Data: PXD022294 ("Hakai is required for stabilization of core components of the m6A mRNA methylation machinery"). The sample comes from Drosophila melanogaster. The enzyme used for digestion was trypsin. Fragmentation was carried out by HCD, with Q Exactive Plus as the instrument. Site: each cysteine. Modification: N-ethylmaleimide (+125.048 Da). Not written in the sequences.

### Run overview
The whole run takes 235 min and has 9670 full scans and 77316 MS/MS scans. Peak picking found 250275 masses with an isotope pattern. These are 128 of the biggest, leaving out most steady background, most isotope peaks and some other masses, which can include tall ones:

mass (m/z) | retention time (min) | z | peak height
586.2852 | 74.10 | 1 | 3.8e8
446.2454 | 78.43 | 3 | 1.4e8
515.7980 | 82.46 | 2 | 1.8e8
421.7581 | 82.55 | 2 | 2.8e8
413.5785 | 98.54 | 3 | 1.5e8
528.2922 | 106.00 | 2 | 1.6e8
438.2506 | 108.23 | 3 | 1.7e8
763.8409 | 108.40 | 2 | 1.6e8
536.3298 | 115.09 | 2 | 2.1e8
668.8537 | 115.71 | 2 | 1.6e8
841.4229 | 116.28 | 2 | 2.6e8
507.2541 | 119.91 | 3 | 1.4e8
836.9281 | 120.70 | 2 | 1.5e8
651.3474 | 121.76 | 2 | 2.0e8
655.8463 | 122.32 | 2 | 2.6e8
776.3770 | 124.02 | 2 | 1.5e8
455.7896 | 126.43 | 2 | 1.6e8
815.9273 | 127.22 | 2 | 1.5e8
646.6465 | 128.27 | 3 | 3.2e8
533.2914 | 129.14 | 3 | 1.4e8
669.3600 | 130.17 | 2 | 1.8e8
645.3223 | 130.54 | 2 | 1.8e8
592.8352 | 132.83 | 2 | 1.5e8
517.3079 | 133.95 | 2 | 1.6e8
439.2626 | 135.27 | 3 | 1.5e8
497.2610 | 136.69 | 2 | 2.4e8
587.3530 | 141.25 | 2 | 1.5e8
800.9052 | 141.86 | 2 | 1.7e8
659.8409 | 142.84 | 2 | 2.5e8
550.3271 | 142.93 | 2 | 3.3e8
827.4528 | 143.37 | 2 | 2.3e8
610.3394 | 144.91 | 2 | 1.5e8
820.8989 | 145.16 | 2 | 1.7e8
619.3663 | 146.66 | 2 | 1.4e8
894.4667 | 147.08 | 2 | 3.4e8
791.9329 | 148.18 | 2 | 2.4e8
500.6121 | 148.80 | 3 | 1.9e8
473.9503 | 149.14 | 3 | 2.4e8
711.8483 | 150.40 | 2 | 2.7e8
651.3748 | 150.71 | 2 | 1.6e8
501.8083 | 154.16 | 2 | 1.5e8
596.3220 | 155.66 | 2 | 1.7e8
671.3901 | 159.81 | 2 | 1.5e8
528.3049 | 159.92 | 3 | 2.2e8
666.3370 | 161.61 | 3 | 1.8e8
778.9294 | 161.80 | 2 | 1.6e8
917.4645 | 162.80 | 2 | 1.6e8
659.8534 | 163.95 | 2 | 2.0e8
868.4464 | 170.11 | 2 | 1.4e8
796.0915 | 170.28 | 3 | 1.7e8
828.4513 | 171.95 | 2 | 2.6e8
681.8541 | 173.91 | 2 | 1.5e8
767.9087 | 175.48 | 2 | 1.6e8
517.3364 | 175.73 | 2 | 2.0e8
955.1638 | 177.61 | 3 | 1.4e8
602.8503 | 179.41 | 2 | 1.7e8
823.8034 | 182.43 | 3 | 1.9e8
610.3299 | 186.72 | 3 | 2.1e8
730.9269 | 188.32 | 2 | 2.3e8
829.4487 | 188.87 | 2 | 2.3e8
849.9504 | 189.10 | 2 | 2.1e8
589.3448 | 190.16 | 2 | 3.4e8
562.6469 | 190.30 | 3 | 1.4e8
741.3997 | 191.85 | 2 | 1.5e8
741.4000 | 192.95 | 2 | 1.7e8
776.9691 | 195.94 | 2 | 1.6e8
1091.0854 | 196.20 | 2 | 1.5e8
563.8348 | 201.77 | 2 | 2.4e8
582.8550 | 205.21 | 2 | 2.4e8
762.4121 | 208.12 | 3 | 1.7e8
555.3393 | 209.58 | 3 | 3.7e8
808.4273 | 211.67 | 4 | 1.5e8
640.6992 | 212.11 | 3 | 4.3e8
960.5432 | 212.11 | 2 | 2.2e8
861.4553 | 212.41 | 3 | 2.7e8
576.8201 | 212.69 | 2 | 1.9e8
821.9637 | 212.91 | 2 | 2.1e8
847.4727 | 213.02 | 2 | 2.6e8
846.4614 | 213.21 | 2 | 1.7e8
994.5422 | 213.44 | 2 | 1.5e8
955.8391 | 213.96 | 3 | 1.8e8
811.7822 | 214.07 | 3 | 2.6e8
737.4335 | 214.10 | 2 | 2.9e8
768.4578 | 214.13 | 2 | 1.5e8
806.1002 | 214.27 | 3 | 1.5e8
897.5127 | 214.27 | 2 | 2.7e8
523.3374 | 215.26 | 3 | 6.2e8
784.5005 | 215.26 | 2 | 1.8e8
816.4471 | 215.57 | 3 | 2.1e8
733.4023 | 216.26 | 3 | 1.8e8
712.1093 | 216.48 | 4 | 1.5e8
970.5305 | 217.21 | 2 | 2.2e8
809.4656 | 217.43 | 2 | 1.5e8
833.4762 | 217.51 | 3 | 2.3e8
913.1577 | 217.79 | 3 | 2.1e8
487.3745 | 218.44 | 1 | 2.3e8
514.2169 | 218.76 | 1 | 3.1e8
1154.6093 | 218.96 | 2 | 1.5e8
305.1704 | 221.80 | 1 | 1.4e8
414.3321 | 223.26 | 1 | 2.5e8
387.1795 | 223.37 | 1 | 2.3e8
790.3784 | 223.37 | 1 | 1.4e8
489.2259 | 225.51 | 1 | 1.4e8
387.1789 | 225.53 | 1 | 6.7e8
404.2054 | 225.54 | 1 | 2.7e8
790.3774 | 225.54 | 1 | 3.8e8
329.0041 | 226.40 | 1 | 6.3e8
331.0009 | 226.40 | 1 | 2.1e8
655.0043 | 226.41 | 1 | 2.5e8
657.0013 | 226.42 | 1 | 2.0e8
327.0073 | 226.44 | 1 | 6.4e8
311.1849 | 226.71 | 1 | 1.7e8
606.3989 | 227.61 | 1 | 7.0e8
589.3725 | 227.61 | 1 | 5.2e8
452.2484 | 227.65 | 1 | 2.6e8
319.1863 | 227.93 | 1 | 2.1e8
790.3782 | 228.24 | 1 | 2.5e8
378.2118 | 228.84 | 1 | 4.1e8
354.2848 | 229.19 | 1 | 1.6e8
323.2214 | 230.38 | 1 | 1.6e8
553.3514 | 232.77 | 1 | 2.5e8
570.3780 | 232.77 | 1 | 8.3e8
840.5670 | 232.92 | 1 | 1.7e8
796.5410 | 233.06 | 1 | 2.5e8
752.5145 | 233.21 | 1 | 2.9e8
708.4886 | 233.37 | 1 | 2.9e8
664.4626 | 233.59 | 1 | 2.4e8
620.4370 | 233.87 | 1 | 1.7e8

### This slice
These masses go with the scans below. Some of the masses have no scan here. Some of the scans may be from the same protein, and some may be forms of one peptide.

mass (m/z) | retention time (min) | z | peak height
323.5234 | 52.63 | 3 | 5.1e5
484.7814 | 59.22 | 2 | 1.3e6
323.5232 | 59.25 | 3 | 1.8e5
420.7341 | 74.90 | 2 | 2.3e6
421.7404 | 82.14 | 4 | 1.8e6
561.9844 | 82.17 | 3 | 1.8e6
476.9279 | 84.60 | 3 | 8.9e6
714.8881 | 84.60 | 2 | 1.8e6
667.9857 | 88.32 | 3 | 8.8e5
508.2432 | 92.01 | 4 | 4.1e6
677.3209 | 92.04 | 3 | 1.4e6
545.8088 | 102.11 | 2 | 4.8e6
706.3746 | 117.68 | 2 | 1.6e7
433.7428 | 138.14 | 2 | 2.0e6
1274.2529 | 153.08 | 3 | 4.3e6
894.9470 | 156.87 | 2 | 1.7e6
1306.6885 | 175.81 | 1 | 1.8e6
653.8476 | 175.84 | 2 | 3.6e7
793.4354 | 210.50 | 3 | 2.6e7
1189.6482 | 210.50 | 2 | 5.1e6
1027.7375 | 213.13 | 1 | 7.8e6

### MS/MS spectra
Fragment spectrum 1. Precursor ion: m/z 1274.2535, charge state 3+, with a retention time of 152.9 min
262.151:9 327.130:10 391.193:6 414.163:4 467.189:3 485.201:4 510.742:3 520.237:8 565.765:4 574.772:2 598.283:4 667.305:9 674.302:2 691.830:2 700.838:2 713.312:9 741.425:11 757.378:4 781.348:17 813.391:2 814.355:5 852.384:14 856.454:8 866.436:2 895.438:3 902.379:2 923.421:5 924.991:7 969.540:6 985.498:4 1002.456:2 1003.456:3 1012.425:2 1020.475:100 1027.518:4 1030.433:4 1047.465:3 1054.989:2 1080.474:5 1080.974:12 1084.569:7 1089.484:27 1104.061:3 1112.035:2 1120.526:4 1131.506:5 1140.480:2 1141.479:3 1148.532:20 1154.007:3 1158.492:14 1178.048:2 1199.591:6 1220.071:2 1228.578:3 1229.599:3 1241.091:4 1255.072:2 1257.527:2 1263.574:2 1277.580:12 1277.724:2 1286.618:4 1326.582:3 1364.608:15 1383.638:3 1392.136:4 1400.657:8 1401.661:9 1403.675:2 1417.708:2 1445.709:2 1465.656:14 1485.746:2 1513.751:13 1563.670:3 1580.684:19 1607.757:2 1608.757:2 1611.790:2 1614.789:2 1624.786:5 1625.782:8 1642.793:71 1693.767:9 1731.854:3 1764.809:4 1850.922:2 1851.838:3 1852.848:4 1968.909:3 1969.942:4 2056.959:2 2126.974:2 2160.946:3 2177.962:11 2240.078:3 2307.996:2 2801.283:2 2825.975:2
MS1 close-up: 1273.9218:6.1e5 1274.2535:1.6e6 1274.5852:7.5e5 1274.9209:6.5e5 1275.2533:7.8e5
Top hit: KLGQNTVDLDDSNLEPNDSALDTSEQPAANFEESR selected as M+1 (0.99)
Identified fragments: y9 = 1020.48; b15 = 1642.79; y20++ = 1089.48; y10 = 1148.53; y14 = 1580.68; y6 = 781.35; y12 = 1364.61; y7 = 852.38; y13 = 1465.66; b14 = 1513.75; y11 = 1277.58; y20-NH3++ = 1080.97; y20 = 2177.96; b7 = 741.43; int PND = 327.13; b13 isotope = 1401.66; y5 = 667.31; y15 = 1693.77; y2 = 262.15; b13 = 1400.66; b15-H2O isotope = 1625.78; b8 = 856.45; y4 = 520.24; b10 = 1084.57; y3 = 391.19; b9 = 969.54; b11 = 1199.59; y10-NH3 = 1131.51; y8 = 923.42; b15-H2O = 1624.79; y20-H2O++ = 1080.47; int PNDSA = 485.20; y10-H2O++ = 565.77; int PNDSAL = 598.28; b14++ = 757.38; b12 = 1286.62; y17 isotope = 1852.85; int PNDS = 414.16; b26-NH3++ = 1392.14; y16 = 1764.81; b13-NH3 = 1383.64; b18 = 1968.91; y21++ = 1154.01; y17 = 1851.84; y9++ = 510.74; y14-NH3 = 1563.67; b21 = 2240.08; y9-NH3 = 1003.46; y20-NH3 = 2160.95; b23++ = 1228.58; a15 = 1614.79; b13++ = 700.84; b21-NH3++ = 1112.04; b22++ = 1178.05; b20 = 2126.97; b15-NH3++ = 813.39; y9-H2O = 1002.46; b20-H2O++ = 1054.99; b23-NH3++ = 1220.07; b24-NH3++ = 1263.57; y10++ = 574.77; b13-H2O++ = 691.83; a14 = 1485.75

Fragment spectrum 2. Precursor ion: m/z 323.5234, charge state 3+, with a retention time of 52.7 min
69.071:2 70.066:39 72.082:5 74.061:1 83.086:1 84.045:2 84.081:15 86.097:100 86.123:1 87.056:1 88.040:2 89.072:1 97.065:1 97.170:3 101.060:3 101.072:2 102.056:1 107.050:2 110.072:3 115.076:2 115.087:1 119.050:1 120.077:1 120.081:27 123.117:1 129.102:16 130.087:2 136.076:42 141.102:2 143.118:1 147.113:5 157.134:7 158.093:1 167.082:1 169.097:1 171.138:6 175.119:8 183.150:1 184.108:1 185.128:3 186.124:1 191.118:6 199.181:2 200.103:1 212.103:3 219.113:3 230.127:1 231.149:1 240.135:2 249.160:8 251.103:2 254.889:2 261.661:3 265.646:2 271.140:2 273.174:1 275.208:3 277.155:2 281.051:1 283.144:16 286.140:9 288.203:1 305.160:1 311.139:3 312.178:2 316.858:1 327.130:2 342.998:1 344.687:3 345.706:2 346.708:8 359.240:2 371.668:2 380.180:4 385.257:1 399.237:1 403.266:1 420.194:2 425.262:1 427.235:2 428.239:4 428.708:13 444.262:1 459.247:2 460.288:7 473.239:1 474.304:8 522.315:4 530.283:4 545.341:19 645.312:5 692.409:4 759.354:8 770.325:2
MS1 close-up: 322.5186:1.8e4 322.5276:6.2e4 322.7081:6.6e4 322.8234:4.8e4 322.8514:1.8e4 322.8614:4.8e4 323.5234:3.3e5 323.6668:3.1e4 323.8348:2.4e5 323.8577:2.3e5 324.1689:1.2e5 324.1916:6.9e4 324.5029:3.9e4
Top hit: LYFAAQKK (0.99)
Identified fragments: imm. L/I = 86.10; imm. Y = 136.08; imm. F = 120.08; y5 = 545.34; int YF-CO = 283.14; y1-H2O = 129.10; imm. K-NH3 = 84.08; y6++ = 346.71; a2 = 249.16; y4 = 474.30; int FA-CO = 191.12; y1 = 147.11; y6 = 692.41; y7++ = 428.24; int FA = 219.11; y2 = 275.21; int YF = 311.14; y1-NH3 = 130.09; b2 = 277.16; imm. Q = 101.07; imm. Q-NH3 = 84.05; int AAQ = 271.14; int AAQK = 399.24; int AQ = 200.10; y1++ = 74.06; y5++ = 273.17; y3 = 403.27; y3-H2O = 385.26
Probably co-isolated: LPNDAHFR, charge 3, m/z 323.83; its peaks: y1 = 175.12; y3 = 459.25; y4 = 530.28; y5 = 645.31; y6 = 759.35

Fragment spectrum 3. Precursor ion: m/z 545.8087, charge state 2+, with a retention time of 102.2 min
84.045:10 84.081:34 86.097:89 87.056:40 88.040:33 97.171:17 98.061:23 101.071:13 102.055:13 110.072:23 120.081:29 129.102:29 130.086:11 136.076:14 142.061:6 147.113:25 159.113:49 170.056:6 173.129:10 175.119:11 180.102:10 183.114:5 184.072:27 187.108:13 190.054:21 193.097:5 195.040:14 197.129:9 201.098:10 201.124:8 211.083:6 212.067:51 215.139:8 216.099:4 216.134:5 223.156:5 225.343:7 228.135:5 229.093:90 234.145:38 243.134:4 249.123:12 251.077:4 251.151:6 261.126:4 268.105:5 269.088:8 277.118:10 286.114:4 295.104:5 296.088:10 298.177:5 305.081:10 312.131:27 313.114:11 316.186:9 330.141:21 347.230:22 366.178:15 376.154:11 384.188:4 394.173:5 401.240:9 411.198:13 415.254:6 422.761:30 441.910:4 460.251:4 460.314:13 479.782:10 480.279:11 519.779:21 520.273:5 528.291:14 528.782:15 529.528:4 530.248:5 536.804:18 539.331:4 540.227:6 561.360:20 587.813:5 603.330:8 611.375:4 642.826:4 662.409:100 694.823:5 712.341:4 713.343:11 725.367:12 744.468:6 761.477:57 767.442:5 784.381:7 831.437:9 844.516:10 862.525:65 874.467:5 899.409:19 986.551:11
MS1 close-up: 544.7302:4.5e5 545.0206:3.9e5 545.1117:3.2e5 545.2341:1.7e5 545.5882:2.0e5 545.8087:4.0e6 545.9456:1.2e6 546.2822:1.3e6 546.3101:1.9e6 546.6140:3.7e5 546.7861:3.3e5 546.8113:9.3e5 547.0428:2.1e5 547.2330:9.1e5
Top hit: NNTVTTLLSK (0.99)
Identified fragments: y6 = 662.41; b2 = 229.09; imm. L/I = 86.10; y8 = 862.53; y7 = 761.48; b2-NH3 = 212.07; a1 = 87.06; y2 = 234.15; imm. K-NH3 = 84.08; y8-H2O++ = 422.76; y1-H2O = 129.10; b3-H2O = 312.13; y1 = 147.11; y3 = 347.23; b3 = 330.14; y5 = 561.36; precursor-H2O++ = 536.80; y4 = 460.31; b4-H2O = 411.20; y1-NH3 = 130.09; b3-NH3 = 313.11; y9-NH3++ = 480.28; a2 = 201.10; int TV-CO = 173.13; y8-H2O = 844.52; y9-H2O++ = 479.78; int TL-H2O = 197.13; int TTL = 316.19; int TV = 201.12; int TL = 215.14; b2-H2O = 211.08; int VTTL = 415.25; int TV-H2O = 183.11; y2-H2O = 216.13; int TTL-H2O = 298.18; int NT = 216.10

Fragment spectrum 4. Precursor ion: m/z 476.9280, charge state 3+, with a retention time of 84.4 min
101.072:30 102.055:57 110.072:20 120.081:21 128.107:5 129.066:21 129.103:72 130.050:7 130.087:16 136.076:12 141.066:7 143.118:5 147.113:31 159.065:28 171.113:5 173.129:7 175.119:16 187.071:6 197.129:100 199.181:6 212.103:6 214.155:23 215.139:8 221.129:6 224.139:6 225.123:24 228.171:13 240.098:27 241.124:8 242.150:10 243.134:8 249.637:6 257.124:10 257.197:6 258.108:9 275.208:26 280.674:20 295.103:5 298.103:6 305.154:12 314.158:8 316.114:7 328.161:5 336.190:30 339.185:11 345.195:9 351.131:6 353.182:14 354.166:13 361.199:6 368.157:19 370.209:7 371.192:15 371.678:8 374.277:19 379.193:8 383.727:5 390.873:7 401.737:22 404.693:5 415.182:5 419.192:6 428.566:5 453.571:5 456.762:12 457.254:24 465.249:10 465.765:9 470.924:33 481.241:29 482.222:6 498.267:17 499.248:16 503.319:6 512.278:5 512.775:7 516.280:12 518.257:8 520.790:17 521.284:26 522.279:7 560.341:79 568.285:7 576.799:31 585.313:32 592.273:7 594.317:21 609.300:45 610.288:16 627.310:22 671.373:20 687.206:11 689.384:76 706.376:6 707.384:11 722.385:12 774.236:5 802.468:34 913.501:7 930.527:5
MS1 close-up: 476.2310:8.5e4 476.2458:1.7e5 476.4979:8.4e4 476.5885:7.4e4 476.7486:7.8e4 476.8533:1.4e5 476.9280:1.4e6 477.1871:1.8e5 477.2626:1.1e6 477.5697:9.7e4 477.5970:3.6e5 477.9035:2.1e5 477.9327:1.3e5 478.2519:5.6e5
Top hit: QLEQQLEGEVKK (0.99)
Identified fragments: y5 = 560.34; y6 = 689.38; y1-H2O = 129.10; imm. E = 102.06; b5-H2O = 609.30; y7 = 802.47; precursor-H2O+++ = 470.92; y10-H2O++ = 585.31; y1 = 147.11; a1 = 101.07; y6-H2O++ = 336.19; b4-H2O = 481.24; int EQ-H2O = 240.10; y2 = 275.21; y9-NH3++ = 521.28; b2-NH3 = 225.12; y8-NH3++ = 457.25; a2 = 214.16; y7++ = 401.74; b5 = 627.31; y10++ = 594.32; y6-H2O = 671.37; y5++ = 280.67; y3 = 374.28; y9-H2O++ = 520.79; b4 = 499.25; b5-NH3 = 610.29; y1-NH3 = 130.09; b3 = 371.19; b3-H2O = 353.18; int VK = 228.17; b3-NH3 = 354.17; y8-H2O++ = 456.76; b6-H2O = 722.39; int QQ = 257.12; b2 = 242.15; y6++ = 345.20; y8++ = 465.77; int EQ = 258.11; int LE = 243.13; int LE-CO = 215.14; int EGE = 316.11; int QQL = 370.21; y8-NH3 = 913.50; y4 = 503.32; y2-H2O = 257.20; int EG = 187.07; b2-H2O = 224.14; b4-NH3 = 482.22; int EGE-H2O = 298.10; int EGEV = 415.18; y8 = 930.53

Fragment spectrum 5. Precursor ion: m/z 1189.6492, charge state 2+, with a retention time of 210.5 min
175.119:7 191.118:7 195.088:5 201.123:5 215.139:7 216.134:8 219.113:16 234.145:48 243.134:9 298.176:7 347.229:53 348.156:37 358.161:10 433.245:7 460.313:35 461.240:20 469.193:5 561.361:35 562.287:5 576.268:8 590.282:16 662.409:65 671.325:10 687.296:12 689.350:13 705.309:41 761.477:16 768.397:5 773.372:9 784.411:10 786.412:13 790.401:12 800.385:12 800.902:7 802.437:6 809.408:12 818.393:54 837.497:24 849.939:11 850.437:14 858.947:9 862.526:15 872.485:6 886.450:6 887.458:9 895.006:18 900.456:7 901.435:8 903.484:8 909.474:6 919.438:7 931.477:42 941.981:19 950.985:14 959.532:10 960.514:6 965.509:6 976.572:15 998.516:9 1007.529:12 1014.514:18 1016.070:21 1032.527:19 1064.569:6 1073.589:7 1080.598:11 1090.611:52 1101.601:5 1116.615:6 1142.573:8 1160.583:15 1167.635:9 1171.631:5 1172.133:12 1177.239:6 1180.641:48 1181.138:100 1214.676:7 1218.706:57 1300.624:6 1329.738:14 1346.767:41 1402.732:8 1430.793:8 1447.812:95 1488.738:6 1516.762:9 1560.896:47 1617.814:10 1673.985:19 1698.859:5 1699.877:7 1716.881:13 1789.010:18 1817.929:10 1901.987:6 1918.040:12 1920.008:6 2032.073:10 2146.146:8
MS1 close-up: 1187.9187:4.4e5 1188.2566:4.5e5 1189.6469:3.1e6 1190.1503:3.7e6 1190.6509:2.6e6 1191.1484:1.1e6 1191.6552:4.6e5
Against scan 3, this peptide measures about 1287.68 Da heavier. Shared peaks include scan 3's y2, y3, y4, y5, y6, y7 and y8. Shifted by that mass: scan 3's b2 to 1516.76 (b13 here), b3 to 1617.81 (b14 here).
Top hit: FAELEDLLTQKNNTVTTLLSK (0.99)
Identified fragments: precursor-NH3++ = 1181.14; y13 = 1447.81; y6 = 662.41; y11 = 1218.71; b7 = 818.39; y3 = 347.23; y10 = 1090.61; y2 = 234.15; precursor-H2O++ = 1180.64; y14 = 1560.90; b8 = 931.48; y12 = 1346.77; b6 = 705.31; b3 = 348.16; y4 = 460.31; y5 = 561.36; y15++ = 837.50; y18++ = 1016.07; b4 = 461.24; b9 = 1032.53; y15 = 1673.99; b9-H2O = 1014.51; y16 = 1789.01; y16++ = 895.01; b2 = 219.11; b5 = 590.28; y7 = 761.48; y9 = 976.57; b10 = 1160.58; y8 = 862.53; b15-NH3++ = 850.44; b17-H2O++ = 950.99; y12-NH3 = 1329.74; b15 = 1716.88; b7-H2O = 800.39; a7 = 790.40; b6-H2O = 687.30; b18-H2O++ = 1007.53; b14++ = 809.41; y17 = 1918.04; y19++ = 1080.60; b15-H2O++ = 849.94; int LED = 358.16; y17++ = 959.53; b18 = 2032.07; b14 = 1617.81; b16 = 1817.93; b13 = 1516.76; b15++ = 858.95; int EL = 243.13; y13-NH3 = 1430.79; a8 = 903.48; y2-H2O = 216.13; b12 = 1402.73; b10-H2O = 1142.57; y10-NH3 = 1073.59; int LT = 215.14; b16-H2O++ = 900.46; a2 = 191.12; a4 = 433.25; b14-NH3++ = 800.90; b16++ = 909.47; b19-NH3++ = 1064.57; a5 = 562.29; b15-H2O = 1698.86; int TV = 201.12

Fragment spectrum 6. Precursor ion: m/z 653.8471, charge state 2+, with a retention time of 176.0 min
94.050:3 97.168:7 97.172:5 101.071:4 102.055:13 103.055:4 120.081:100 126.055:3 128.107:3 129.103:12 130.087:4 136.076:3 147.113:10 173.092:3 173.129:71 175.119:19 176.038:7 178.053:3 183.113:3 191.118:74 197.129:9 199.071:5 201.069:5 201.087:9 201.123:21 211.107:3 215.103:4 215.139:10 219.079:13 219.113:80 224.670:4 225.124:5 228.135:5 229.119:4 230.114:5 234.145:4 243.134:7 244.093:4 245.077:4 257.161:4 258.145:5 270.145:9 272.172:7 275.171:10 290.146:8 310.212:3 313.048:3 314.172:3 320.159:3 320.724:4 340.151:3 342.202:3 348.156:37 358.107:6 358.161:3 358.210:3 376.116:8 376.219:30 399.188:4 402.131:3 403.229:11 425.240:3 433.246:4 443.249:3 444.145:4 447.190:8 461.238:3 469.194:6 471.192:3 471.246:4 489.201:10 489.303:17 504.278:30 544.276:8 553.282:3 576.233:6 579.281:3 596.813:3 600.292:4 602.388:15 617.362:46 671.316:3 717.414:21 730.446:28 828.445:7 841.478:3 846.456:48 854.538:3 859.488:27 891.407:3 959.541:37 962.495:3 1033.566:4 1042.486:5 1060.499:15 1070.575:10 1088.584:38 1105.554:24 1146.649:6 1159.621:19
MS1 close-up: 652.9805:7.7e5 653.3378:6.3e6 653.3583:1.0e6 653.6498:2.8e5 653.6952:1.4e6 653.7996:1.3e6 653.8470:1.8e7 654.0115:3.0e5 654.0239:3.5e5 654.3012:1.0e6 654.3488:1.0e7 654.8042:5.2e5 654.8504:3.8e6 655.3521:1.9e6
Against scan 5, the neutral mass is about 1071.60 Da lighter. Recurring here: that scan's b2, b3 and b4. Moved by the same mass: scan 5's y14 to 489.30 (y4 here), y15 to 602.39 (y5 here), y16 to 717.41 (y6 here).
Top hit: FAELEDLLTQK (0.99)
Identified fragments: imm. F = 120.08; b2 = 219.11; a2 = 191.12; y7 = 846.46; y9 = 1088.58; b3 = 348.16; y8 = 959.54; y3 = 376.22; y6 = 717.41; int DL-CO = 201.12; y10 = 1159.62; y4 = 489.30; y5 = 602.39; imm. E = 102.06; y1-H2O = 129.10; y2 = 275.17; y9-H2O = 1070.58; int LT = 215.14; y1 = 147.11; int AE = 201.09; int LT-H2O = 197.13; int EL = 243.13; y7-H2O = 828.45; y2-NH3 = 258.15; int EL-H2O = 225.12; int TQ = 230.11; int LEDL = 471.25; imm. Q = 101.07; int DL = 229.12; int ED = 245.08; y2-H2O = 257.16; y1-NH3 = 130.09; a4 = 433.25; b4 = 461.24; int DLL = 342.20; int LED-H2O = 340.15; int AE-CO = 173.09; y3-H2O = 358.21; a3 = 320.16; int LED = 358.16; int AEL = 314.17; int DLLT = 443.25

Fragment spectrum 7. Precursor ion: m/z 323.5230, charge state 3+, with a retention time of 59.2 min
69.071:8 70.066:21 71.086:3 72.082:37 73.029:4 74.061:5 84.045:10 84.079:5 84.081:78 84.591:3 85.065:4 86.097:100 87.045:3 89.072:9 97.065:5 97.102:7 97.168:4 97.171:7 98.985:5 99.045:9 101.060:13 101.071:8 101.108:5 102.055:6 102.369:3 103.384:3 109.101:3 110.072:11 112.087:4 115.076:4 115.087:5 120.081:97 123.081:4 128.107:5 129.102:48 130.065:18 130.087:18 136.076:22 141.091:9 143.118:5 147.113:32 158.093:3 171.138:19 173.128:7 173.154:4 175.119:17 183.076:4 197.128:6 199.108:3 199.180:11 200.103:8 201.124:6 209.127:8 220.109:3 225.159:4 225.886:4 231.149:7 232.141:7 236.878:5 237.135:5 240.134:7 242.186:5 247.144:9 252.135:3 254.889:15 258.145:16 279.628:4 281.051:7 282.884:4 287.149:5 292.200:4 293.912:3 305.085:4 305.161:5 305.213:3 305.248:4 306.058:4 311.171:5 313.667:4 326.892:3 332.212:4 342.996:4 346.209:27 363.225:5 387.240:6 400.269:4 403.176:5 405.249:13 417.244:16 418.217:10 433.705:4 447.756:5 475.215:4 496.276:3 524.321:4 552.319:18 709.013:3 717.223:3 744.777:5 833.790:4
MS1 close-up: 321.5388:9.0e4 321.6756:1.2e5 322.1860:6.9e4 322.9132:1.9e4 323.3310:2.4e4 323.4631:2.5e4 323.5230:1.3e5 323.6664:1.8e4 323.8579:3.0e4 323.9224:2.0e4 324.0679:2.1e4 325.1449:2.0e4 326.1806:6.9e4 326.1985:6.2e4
Top hit: KLYFAAQK (0.95)
Identified fragments: imm. L/I = 86.10; imm. F = 120.08; imm. K-NH3 = 84.08; y1-H2O = 129.10; y1 = 147.11; y3 = 346.21; imm. Y = 136.08; b4 = 552.32; y1-NH3 = 130.09; y2-NH3 = 258.15; y4 = 417.24; b3 = 405.25; imm. Q-NH3 = 84.05; imm. Q = 101.07; y4++ = 209.13; b3-H2O = 387.24; b2 = 242.19; y1++ = 74.06; a1 = 101.11; a4 = 524.32; b2-NH3 = 225.16

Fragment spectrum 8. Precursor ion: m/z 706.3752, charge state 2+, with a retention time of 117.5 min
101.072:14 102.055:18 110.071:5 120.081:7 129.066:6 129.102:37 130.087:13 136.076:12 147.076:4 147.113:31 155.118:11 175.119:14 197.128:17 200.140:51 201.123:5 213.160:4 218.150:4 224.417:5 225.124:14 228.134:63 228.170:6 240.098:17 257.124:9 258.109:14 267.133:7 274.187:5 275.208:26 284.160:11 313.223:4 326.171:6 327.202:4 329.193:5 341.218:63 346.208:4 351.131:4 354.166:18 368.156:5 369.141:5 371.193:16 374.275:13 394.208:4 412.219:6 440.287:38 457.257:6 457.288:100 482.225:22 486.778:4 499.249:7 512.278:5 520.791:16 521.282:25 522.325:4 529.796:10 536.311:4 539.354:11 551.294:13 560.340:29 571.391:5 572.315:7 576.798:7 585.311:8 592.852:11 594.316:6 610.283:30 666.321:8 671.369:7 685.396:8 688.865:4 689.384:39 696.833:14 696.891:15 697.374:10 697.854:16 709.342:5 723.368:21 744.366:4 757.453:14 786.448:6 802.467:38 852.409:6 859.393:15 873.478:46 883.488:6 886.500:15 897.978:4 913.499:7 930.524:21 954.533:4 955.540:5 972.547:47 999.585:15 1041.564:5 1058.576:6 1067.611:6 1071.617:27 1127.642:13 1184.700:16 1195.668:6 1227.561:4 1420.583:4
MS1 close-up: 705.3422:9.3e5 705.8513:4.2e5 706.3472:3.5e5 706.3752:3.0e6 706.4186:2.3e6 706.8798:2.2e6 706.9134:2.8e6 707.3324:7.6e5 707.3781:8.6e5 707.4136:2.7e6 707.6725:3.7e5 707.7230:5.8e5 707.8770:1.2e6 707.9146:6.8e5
Compared with scan 4, this peptide measures about 17.03 Da lighter. The peaks in common include scan 4's y1, y2, y3, y5, y6, y7, y8 and y10++. Moved by the same mass: scan 4's b2 to 225.12, b3 to 354.17, b4 to 482.23, b5 to 610.28.
Top hit: (-17.03)-QLEQQLEGEVKK (0.99)
Identified fragments: y6 = 689.38; y7 = 802.47; y1-H2O = 129.10; y1 = 147.11; b5 = 610.28; y5 = 560.34; y2 = 275.21; y9-NH3++ = 521.28; b4 = 482.23; y8 = 930.52; b6 = 723.37; b3 = 354.17; imm. E = 102.06; a2 = 197.13; int LEQ = 371.19; y9-H2O++ = 520.79; imm. Q = 101.07; b2 = 225.12; y1-NH3 = 130.09; y3 = 374.28; y9++ = 529.80; precursor-H2O++ = 697.37; y10-H2O++ = 585.31; int LEQQ = 499.25; y8-NH3 = 913.50; y6-H2O = 671.37; a3 = 326.17; y10++ = 594.32; b7 = 852.41; y9 = 1058.58; y8-NH3++ = 457.26; y9-NH3 = 1041.56
Probably co-isolated: IRELELELAQAK, charge 2, m/z 706.91; its peaks: y2 = 218.15; y3 = 346.21; b7 = 883.49; b9 = 1067.61; b10 = 1195.67

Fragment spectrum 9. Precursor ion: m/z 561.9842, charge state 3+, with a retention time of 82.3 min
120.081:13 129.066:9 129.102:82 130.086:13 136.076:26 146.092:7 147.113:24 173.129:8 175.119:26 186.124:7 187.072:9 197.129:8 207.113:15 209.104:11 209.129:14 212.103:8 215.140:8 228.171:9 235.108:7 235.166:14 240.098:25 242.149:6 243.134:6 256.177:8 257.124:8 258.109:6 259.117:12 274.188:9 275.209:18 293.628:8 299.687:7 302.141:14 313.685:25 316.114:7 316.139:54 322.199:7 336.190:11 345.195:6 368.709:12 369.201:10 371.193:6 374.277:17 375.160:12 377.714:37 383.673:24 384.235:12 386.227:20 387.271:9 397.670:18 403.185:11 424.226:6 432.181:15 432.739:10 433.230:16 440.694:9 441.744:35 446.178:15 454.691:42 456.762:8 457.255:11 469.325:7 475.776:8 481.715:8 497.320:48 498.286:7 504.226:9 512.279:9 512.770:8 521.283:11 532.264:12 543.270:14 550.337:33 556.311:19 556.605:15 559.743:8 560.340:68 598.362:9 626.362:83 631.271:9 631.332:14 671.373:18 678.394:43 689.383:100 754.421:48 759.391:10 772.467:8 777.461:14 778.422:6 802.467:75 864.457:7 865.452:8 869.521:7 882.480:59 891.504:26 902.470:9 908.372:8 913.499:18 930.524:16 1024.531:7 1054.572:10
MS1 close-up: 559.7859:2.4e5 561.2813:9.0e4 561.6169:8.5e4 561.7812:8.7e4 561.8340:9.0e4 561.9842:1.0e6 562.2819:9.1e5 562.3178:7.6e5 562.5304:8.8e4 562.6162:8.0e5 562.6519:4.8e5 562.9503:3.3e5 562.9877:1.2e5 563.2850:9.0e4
Against scan 4, this peptide measures about 255.17 Da heavier. The peaks in common include scan 4's y1, y2, y3, y5, y6, y6++, y7 and y8. Moved by the same mass: scan 4's b2 to 497.32 (b4 here), b3 to 626.36 (b5 here), b4 to 754.42 (b6 here), b5 to 882.48 (b7 here).
Top hit: VRQLEQQLEGEVKK (0.99)
Identified fragments: y6 = 689.38; b5 = 626.36; y1-H2O = 129.10; y7 = 802.47; y5 = 560.34; b7 = 882.48; b4 = 497.32; b6 = 754.42; b6++ = 377.71; b7++ = 441.74; b5++ = 313.69; int EQ-H2O = 240.10; y1 = 147.11; precursor-NH3+++ = 556.31; y6-H2O = 671.37; y2 = 275.21; y8-NH3 = 913.50; y3 = 374.28; b7-NH3++ = 433.23; y8 = 930.52; y1-NH3 = 130.09; b2-NH3++ = 120.08; b6-H2O++ = 368.71; b3 = 384.24; y9-NH3++ = 521.28; y8-NH3++ = 457.26; y6-H2O++ = 336.19; b6-NH3++ = 369.20; b7-H2O++ = 432.74; int VK = 228.17; int EG = 187.07; b7-NH3 = 865.45; int LE-CO = 215.14; b2 = 256.18; int QQ = 257.12; y8-H2O++ = 456.76; int EGE = 316.11; a4 = 469.33; b8++ = 498.29; int LE = 243.13; int EQ = 258.11; y6++ = 345.20; int QL = 242.15; int QLE = 371.19
Probably co-isolated: HAGHNNYNVQYLVR, charge 3, m/z 562.28; its peaks: y1 = 175.12; b2 = 209.10; y2 = 274.19; y3 = 387.27; b4 = 403.19; y4 = 550.34; b6 = 631.27; y5 = 678.39; y6 = 777.46; y7 = 891.50; b8 = 908.37; y8 = 1054.57

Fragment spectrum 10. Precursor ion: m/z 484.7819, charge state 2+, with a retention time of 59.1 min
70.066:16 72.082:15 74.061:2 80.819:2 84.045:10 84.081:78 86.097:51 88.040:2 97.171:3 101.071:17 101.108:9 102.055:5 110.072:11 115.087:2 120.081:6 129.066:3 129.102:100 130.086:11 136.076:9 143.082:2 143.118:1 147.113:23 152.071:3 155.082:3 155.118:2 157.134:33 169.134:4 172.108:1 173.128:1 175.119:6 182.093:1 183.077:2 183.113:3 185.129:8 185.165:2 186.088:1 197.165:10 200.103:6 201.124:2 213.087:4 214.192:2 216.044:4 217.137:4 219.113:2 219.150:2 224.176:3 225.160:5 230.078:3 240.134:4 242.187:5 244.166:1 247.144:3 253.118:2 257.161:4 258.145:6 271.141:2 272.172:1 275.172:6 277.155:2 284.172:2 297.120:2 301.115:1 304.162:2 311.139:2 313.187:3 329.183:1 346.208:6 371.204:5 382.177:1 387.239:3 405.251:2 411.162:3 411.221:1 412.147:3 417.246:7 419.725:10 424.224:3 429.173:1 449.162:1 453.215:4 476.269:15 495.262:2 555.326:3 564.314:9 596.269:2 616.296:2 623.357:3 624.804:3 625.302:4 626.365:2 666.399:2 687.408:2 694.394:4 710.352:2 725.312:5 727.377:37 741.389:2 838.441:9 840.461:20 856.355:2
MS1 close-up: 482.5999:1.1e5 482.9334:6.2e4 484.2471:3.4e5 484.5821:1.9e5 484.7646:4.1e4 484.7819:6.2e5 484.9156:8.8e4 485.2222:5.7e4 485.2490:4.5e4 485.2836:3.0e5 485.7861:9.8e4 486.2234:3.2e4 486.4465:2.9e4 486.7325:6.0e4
Same neutral mass as scan 7, at another charge and at about the same time. Recurring here: that scan's b2, b3, y1, y3 and y4.
Top hit: KLYFAAQK (0.99)
Identified fragments: y1-H2O = 129.10; imm. K-NH3 = 84.08; imm. L/I = 86.10; y6 = 727.38; y1 = 147.11; y7 = 840.46; imm. Q = 101.07; precursor-NH3++ = 476.27; y1-NH3 = 130.09; imm. Q-NH3 = 84.05; y5 = 564.31; imm. Y = 136.08; a1 = 101.11; y4 = 417.25; y2 = 275.17; imm. F = 120.08; y3 = 346.21; y2-NH3 = 258.15; b2 = 242.19; b2-NH3 = 225.16; b6 = 694.39; y2-H2O = 257.16; int YFAA = 453.22; b5 = 623.36; int LYF = 424.22; b2-H2O = 224.18; b3-H2O = 387.24; b3 = 405.25; y6-NH3 = 710.35; a2 = 214.19; a6 = 666.40; int AAQ = 271.14; int LYFA = 495.26; y3-NH3 = 329.18; int YFA = 382.18
Probably co-isolated: AIQANDPDAAISHK, charge 3, m/z 484.25; its peaks: b2 = 185.13; y2 = 284.17; b3 = 313.19; y3 = 371.20; y5 = 555.33; y6 = 626.37; y7 = 741.39; y8 = 838.44

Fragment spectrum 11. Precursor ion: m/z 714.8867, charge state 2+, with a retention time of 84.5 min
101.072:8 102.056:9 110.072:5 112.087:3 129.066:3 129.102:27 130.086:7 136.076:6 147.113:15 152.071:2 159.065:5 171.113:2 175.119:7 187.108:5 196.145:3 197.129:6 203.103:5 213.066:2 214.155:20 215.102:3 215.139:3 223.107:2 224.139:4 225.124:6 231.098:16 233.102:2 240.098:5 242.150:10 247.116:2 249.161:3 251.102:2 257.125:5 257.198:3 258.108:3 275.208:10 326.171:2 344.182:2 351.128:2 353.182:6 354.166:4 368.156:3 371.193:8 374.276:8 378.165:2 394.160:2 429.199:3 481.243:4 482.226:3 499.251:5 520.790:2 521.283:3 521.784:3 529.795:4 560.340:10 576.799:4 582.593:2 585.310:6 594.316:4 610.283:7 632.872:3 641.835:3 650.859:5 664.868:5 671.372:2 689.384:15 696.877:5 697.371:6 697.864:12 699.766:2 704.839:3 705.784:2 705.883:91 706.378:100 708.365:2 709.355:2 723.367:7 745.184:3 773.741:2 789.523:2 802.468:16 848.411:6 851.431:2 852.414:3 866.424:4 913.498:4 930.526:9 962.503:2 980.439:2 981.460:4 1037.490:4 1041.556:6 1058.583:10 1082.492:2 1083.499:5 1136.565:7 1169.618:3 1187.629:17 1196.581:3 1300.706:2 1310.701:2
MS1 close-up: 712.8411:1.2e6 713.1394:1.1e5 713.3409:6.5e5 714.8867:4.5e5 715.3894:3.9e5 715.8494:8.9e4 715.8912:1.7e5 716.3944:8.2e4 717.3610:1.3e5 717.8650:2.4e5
Same neutral mass as scan 4, at another charge and at about the same time. Shared peaks include that scan's y1, y2, y3, y5, y6, y7, y8 and y10++.
Top hit: QLEQQLEGEVKK (0.99)
Identified fragments: precursor-NH3++ = 706.38; precursor-H2O++ = 705.88; y1-H2O = 129.10; a2 = 214.16; y10 = 1187.63; y7 = 802.47; y6 = 689.38; y1 = 147.11; y5 = 560.34; b2 = 242.15; y9 = 1058.58; y2 = 275.21; imm. E = 102.06; y8 = 930.53; b3 = 371.19; y3 = 374.28; a1 = 101.07; b6-NH3 = 723.37; b5-NH3 = 610.28; b10-H2O = 1136.57; y1-NH3 = 130.09; b2-NH3 = 225.12; b3-H2O = 353.18; y9-NH3 = 1041.56; y10-H2O++ = 585.31; int EQ-H2O = 240.10; y11++ = 650.86; b4 = 499.25; int QQ = 257.13; b9-H2O = 1037.49; b2-H2O = 224.14; y10++ = 594.32; y9++ = 529.80; b3-NH3 = 354.17; b4-H2O = 481.24; y8-NH3 = 913.50; y9-NH3++ isotope = 521.78; b4-NH3 = 482.23; y2-H2O = 257.20; y9-NH3++ = 521.28; b11++ = 641.84; y10-H2O = 1169.62; b7-NH3 = 852.41; int EQ = 258.11; int LEGE = 429.20; y9-H2O++ = 520.79; y6-H2O = 671.37; y11 = 1300.71; b7-H2O = 851.43

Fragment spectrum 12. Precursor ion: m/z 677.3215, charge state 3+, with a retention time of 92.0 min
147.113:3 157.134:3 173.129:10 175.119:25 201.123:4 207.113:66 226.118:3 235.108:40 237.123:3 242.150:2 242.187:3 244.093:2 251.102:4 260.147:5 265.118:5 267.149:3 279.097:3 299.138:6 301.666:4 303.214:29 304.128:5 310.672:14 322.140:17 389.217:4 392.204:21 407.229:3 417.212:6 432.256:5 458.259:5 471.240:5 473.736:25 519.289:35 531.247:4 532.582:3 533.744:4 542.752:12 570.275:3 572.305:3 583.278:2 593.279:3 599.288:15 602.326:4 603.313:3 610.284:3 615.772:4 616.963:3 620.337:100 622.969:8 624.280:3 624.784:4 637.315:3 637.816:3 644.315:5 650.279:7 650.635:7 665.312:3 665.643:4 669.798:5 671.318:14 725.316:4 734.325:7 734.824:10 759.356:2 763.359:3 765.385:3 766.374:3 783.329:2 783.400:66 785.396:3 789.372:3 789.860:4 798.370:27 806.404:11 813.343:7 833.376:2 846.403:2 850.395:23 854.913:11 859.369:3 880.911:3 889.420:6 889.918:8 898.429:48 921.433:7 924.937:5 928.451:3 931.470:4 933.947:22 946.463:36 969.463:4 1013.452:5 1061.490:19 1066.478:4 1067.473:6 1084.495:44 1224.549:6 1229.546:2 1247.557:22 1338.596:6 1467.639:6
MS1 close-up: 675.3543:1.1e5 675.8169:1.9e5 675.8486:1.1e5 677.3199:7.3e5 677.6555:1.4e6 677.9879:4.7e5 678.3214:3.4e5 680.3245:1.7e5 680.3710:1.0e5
Top hit: YASLKENYDYYTSEKR (0.99)
Identified fragments: y5 = 620.34; a2 = 207.11; y6 = 783.40; y14++ = 898.43; b9 = 1084.50; b2 = 235.11; y7 = 946.46; y4 = 519.29; y2 = 303.21; y12++ = 798.37; y7++ = 473.74; y1 = 175.12; y15++ = 933.95; b10 = 1247.56; y6++ = 392.20; y8 = 1061.49; b3 = 322.14; y14+++ = 599.29; y5++ = 310.67; precursor-H2O+++ = 671.32; b9++ = 542.75; b7 = 806.40; y13++ = 854.91; y11++ isotope = 734.82; int SL-CO = 173.13; y14-NH3++ = 889.92; y15+++ = 622.97; y11++ = 734.33; b9-NH3 = 1067.47; y10 = 1338.60; b4-H2O = 417.21; y11 = 1467.64; y9 = 1224.55; y14-H2O++ = 889.42; y15-H2O++ = 924.94; y3 = 432.26; b3-H2O = 304.13; int YT = 265.12; int SLKE = 458.26; y4++ = 260.15; y10++ = 669.80; y5-H2O++ = 301.67; int YD-CO = 251.10; y11-H2O++ = 725.32; y8++ = 531.25; b9-H2O = 1066.48; b9-H2O++ = 533.74; int SL = 201.12; y12-NH3++ = 789.86; b8 = 969.46; b10++ isotope = 624.78; y5-H2O = 602.33; b10-NH3++ = 615.77; b10++ = 624.28; y6-NH3 = 766.37; int YD = 279.10; y6-H2O = 765.39; int YT-CO = 237.12; int LK = 242.19; b7-NH3 = 789.37; y5-NH3 = 603.31; y7-H2O = 928.45; y13+++ = 570.28; y13-NH3++ = 846.40; b10-H2O = 1229.55; int EN = 244.09

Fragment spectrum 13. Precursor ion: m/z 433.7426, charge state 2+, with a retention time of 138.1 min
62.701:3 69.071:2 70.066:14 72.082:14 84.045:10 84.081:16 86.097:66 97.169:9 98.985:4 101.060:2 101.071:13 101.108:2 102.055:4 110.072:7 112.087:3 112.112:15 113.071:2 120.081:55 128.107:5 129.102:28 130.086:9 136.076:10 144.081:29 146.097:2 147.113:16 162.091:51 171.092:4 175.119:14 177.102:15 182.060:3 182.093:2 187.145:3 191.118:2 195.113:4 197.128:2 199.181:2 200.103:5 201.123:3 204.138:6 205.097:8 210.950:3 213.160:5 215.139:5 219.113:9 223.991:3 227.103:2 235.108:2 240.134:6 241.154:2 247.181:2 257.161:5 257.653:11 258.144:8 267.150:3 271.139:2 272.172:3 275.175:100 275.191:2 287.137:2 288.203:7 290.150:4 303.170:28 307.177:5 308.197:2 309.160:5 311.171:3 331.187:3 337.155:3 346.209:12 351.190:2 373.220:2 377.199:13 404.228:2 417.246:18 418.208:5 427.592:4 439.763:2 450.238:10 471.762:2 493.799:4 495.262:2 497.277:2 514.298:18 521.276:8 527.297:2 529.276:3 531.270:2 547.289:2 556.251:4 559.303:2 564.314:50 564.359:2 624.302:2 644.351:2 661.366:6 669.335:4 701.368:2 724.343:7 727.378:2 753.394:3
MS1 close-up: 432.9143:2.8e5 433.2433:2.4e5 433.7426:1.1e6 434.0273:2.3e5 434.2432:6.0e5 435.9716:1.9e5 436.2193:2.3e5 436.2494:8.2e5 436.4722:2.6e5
Compared with scan 7, the neutral mass is about 102.08 Da lighter. Shared peaks include scan 7's y1, y3 and y4. Shifted by that mass: scan 7's b3 to 303.17 (b2 here), b4 to 450.24 (b3 here).
Top hit: (+26.02)-LYFAAQK (0.85); other (0.15)
Identified fragments: imm. L/I = 86.10; imm. F = 120.08; y5 = 564.31; b2 = 303.17; y1-H2O = 129.10; y4 = 417.25; imm. K-NH3 = 84.08; y1 = 147.11; a1 = 112.11; imm. Q = 101.07; y3 = 346.21; b3 = 450.24; imm. Q-NH3 = 84.05; imm. Y = 136.08; int FA = 219.11; y1-NH3 = 130.09; y2-NH3 = 258.14; b4 = 521.28; int AQ = 200.10; y2-H2O = 257.16; int FAAQ = 418.21; int FAA = 290.15; y5-NH3 = 547.29; int AAQ = 271.14; int FA-CO = 191.12; y6 = 727.38; imm. K = 101.11

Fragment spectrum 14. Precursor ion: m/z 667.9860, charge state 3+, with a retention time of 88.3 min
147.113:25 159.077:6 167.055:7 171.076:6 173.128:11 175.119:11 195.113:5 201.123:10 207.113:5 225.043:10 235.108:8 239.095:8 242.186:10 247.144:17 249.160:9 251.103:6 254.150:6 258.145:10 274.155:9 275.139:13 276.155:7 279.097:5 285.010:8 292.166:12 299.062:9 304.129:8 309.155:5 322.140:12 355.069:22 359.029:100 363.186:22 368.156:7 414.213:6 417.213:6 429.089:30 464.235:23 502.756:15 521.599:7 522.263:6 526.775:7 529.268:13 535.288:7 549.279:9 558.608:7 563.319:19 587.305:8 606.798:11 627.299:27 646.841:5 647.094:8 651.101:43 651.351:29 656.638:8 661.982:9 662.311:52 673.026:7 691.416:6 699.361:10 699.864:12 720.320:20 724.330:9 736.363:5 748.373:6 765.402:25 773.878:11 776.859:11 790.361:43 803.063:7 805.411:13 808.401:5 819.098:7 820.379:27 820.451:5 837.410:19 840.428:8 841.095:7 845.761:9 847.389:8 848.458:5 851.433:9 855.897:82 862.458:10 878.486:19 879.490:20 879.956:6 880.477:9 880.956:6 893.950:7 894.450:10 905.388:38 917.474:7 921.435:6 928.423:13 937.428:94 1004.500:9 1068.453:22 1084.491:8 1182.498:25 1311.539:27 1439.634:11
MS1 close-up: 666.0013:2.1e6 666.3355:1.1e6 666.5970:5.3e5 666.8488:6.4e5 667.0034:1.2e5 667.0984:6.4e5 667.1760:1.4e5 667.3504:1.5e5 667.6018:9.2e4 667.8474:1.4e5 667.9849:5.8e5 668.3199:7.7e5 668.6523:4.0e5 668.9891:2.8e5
Top hit: KYASLKENYDYYTSEK (0.99)
Identified fragments: y15++ = 937.43; y14++ = 855.90; precursor-NH3+++ = 662.31; y6 = 790.36; y7 = 905.39; y10 = 1311.54; b13++ = 820.38; y5 = 627.30; y9 = 1182.50; y1 = 147.11; y4 = 464.24; y3 = 363.19; y8 = 1068.45; y11++ = 720.32; b5 = 563.32; b15++ = 928.42; b2-NH3 = 275.14; int YAS = 322.14; b2 = 292.17; b10++ = 606.80; y12++ = 776.86; y11 = 1439.63; int SL-CO = 173.13; y2-H2O = 258.15; int SL = 201.12; int LK = 242.19; b9++ = 549.28; b2-H2O = 274.16; precursor-H2O+++ = 661.98; int YA = 235.11; y14-NH3++ = 847.39; int YAS-H2O = 304.13; y2 = 276.16; b8-NH3 = 917.47; b6 = 691.42; int YD-CO = 251.10; int AS = 159.08; int YA-CO = 207.11; b7 = 820.45; int YD = 279.10

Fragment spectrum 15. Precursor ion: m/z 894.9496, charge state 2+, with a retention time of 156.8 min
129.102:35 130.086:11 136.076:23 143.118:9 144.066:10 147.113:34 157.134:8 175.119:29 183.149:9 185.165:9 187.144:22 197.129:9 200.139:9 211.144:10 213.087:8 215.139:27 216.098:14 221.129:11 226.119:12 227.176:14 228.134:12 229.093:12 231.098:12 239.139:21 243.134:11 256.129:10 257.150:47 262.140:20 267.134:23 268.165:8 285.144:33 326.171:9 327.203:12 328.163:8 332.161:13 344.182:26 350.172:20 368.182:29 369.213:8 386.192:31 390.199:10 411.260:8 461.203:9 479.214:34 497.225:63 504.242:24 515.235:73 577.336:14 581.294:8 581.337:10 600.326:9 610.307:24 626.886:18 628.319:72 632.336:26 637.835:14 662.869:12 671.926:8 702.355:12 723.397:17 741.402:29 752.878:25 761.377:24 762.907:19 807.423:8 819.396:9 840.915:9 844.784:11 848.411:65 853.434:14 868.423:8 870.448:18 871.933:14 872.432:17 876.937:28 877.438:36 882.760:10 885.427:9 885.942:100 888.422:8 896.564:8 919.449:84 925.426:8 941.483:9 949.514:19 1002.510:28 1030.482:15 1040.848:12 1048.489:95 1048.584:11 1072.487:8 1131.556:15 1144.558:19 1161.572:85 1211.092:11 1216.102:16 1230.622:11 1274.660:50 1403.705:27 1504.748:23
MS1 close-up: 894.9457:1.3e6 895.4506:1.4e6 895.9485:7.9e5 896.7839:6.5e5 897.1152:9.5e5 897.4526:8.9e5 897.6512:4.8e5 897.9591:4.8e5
Top hit: (+42.01)-ELTELLEASEKNQDK (0.80); other (0.20)
Identified fragments: precursor-H2O++ = 885.94; y9 = 1048.49; y10 = 1161.57; y8 = 919.45; b4 = 515.24; b5 = 628.32; y7 = 848.41; b4-H2O = 497.23; y11 = 1274.66; a2 = 257.15; y1-H2O = 129.10; y1 = 147.11; b2 = 285.14; b3 = 386.19; b3-H2O = 368.18; b6 = 741.40; y12 = 1403.71; int LT = 215.14; y5 = 632.34; int LTE = 344.18; y13++ = 752.88; b5-H2O = 610.31; y6 = 761.38; y4 = 504.24; y13 = 1504.75; b2-H2O = 267.13; int LT-CO = 187.14; y2 = 262.14; y10-NH3 = 1144.56; b7 = 870.45; b6-H2O = 723.40; y9-H2O = 1030.48; int LL = 227.18; y11++ = 637.84; int TE = 231.10; y12++ = 702.36; int EL = 243.13; y1-NH3 = 130.09; a1 = 144.07; y3 = 390.20; a5 = 600.33; b8 = 941.48; int LTE-H2O = 326.17; int LT-H2O = 197.13; int TE-H2O = 213.09; y10++ = 581.29

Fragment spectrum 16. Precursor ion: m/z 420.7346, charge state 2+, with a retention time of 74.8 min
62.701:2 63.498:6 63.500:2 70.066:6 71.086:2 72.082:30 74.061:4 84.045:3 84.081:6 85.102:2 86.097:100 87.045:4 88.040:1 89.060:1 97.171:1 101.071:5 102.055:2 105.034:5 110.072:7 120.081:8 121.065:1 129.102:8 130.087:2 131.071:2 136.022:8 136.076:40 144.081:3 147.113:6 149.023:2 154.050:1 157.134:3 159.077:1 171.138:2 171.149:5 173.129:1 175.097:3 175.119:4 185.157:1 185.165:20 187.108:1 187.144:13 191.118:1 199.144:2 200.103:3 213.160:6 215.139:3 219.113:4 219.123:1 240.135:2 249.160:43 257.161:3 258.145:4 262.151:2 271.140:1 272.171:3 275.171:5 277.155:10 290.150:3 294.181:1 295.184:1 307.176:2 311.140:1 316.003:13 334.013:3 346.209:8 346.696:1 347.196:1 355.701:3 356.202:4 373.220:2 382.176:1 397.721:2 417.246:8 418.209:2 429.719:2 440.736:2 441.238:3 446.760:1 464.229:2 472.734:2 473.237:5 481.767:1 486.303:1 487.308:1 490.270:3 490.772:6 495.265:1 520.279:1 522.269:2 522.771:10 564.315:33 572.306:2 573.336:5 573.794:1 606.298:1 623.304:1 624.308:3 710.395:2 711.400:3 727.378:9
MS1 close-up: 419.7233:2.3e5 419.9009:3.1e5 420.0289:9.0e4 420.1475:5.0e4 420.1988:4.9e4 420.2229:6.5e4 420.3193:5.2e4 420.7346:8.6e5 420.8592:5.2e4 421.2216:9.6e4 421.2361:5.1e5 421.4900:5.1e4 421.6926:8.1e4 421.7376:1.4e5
Compared with scan 13, the neutral mass is about 26.02 Da lighter. The peaks in common include scan 13's y1, y3, y4, y5 and y6. Moved by the same mass: that scan's b2 to 277.16, b4 to 495.27.
Top hit: LYFAAQK (0.99)
Identified fragments: imm. L/I = 86.10; a2 = 249.16; imm. Y = 136.08; y5 = 564.32; b2 = 277.16; y6 = 727.38; y1-H2O = 129.10; y4 = 417.25; imm. F = 120.08; y3 = 346.21; y1 = 147.11; imm. K-NH3 = 84.08; y2 = 275.17; imm. Q = 101.07; int FA = 219.11; y2-NH3 = 258.15; y2-H2O = 257.16; imm. Q-NH3 = 84.05; int FAA = 290.15; int AQ = 200.10; y1-NH3 = 130.09; int FAAQ = 418.21; int AAQ = 271.14; int YFA = 382.18; int FA-CO = 191.12; int YF = 311.14; b4 = 495.27
Probably co-isolated: LVVSM(+15.99)HSLTPR, charge 3, m/z 419.23; its peaks: y1 = 175.12; b2 = 213.16; y2 = 272.17; y3 = 373.22; y4 = 486.30; y5 = 573.34; y6 = 710.40

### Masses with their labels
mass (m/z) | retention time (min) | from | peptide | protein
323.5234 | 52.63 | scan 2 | LYFAAQKK | Mgtor
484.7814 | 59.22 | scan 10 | KLYFAAQK | Mgtor
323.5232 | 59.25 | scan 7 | KLYFAAQK | Mgtor
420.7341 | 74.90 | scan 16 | LYFAAQK | Mgtor
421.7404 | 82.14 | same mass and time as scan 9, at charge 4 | VRQLEQQLEGEVKK | Mgtor
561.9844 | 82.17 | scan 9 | VRQLEQQLEGEVKK | Mgtor
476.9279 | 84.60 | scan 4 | QLEQQLEGEVKK | Mgtor
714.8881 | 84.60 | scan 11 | QLEQQLEGEVKK | Mgtor
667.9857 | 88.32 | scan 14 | KYASLKENYDYYTSEK | Mgtor
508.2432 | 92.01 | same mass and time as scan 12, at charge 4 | YASLKENYDYYTSEKR | Mgtor
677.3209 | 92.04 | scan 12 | YASLKENYDYYTSEKR | Mgtor
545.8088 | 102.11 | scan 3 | NNTVTTLLSK | Mgtor
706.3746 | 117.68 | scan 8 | (-17.03)-QLEQQLEGEVKK | Mgtor
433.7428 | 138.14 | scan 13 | (+26.02)-LYFAAQK | Mgtor
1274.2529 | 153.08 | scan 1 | KLGQNTVDLDDSNLEPNDSALDTSEQPAANFEESR selected as M+1 | Mgtor
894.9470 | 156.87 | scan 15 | (+42.01)-ELTELLEASEKNQDK (uncertain) | Mgtor, if the peptide is right
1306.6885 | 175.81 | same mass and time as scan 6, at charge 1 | FAELEDLLTQK | Mgtor
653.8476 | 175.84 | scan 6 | FAELEDLLTQK | Mgtor
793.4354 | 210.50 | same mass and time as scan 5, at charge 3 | FAELEDLLTQKNNTVTTLLSK | Mgtor
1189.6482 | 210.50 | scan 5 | FAELEDLLTQKNNTVTTLLSK | Mgtor
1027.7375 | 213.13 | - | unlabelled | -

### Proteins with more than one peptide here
- Scans 1, 2, 3, 4, 5, 6, 7, 8, 9, 10, 11, 12, 13, 14 and 16: 11 peptides of Nucleoprotein TPR (Mgtor, A1Z8P9). These scans cover residues 582-602, 608-650 and 656-685 of its 2346 residues. Scan 15 may belong here too.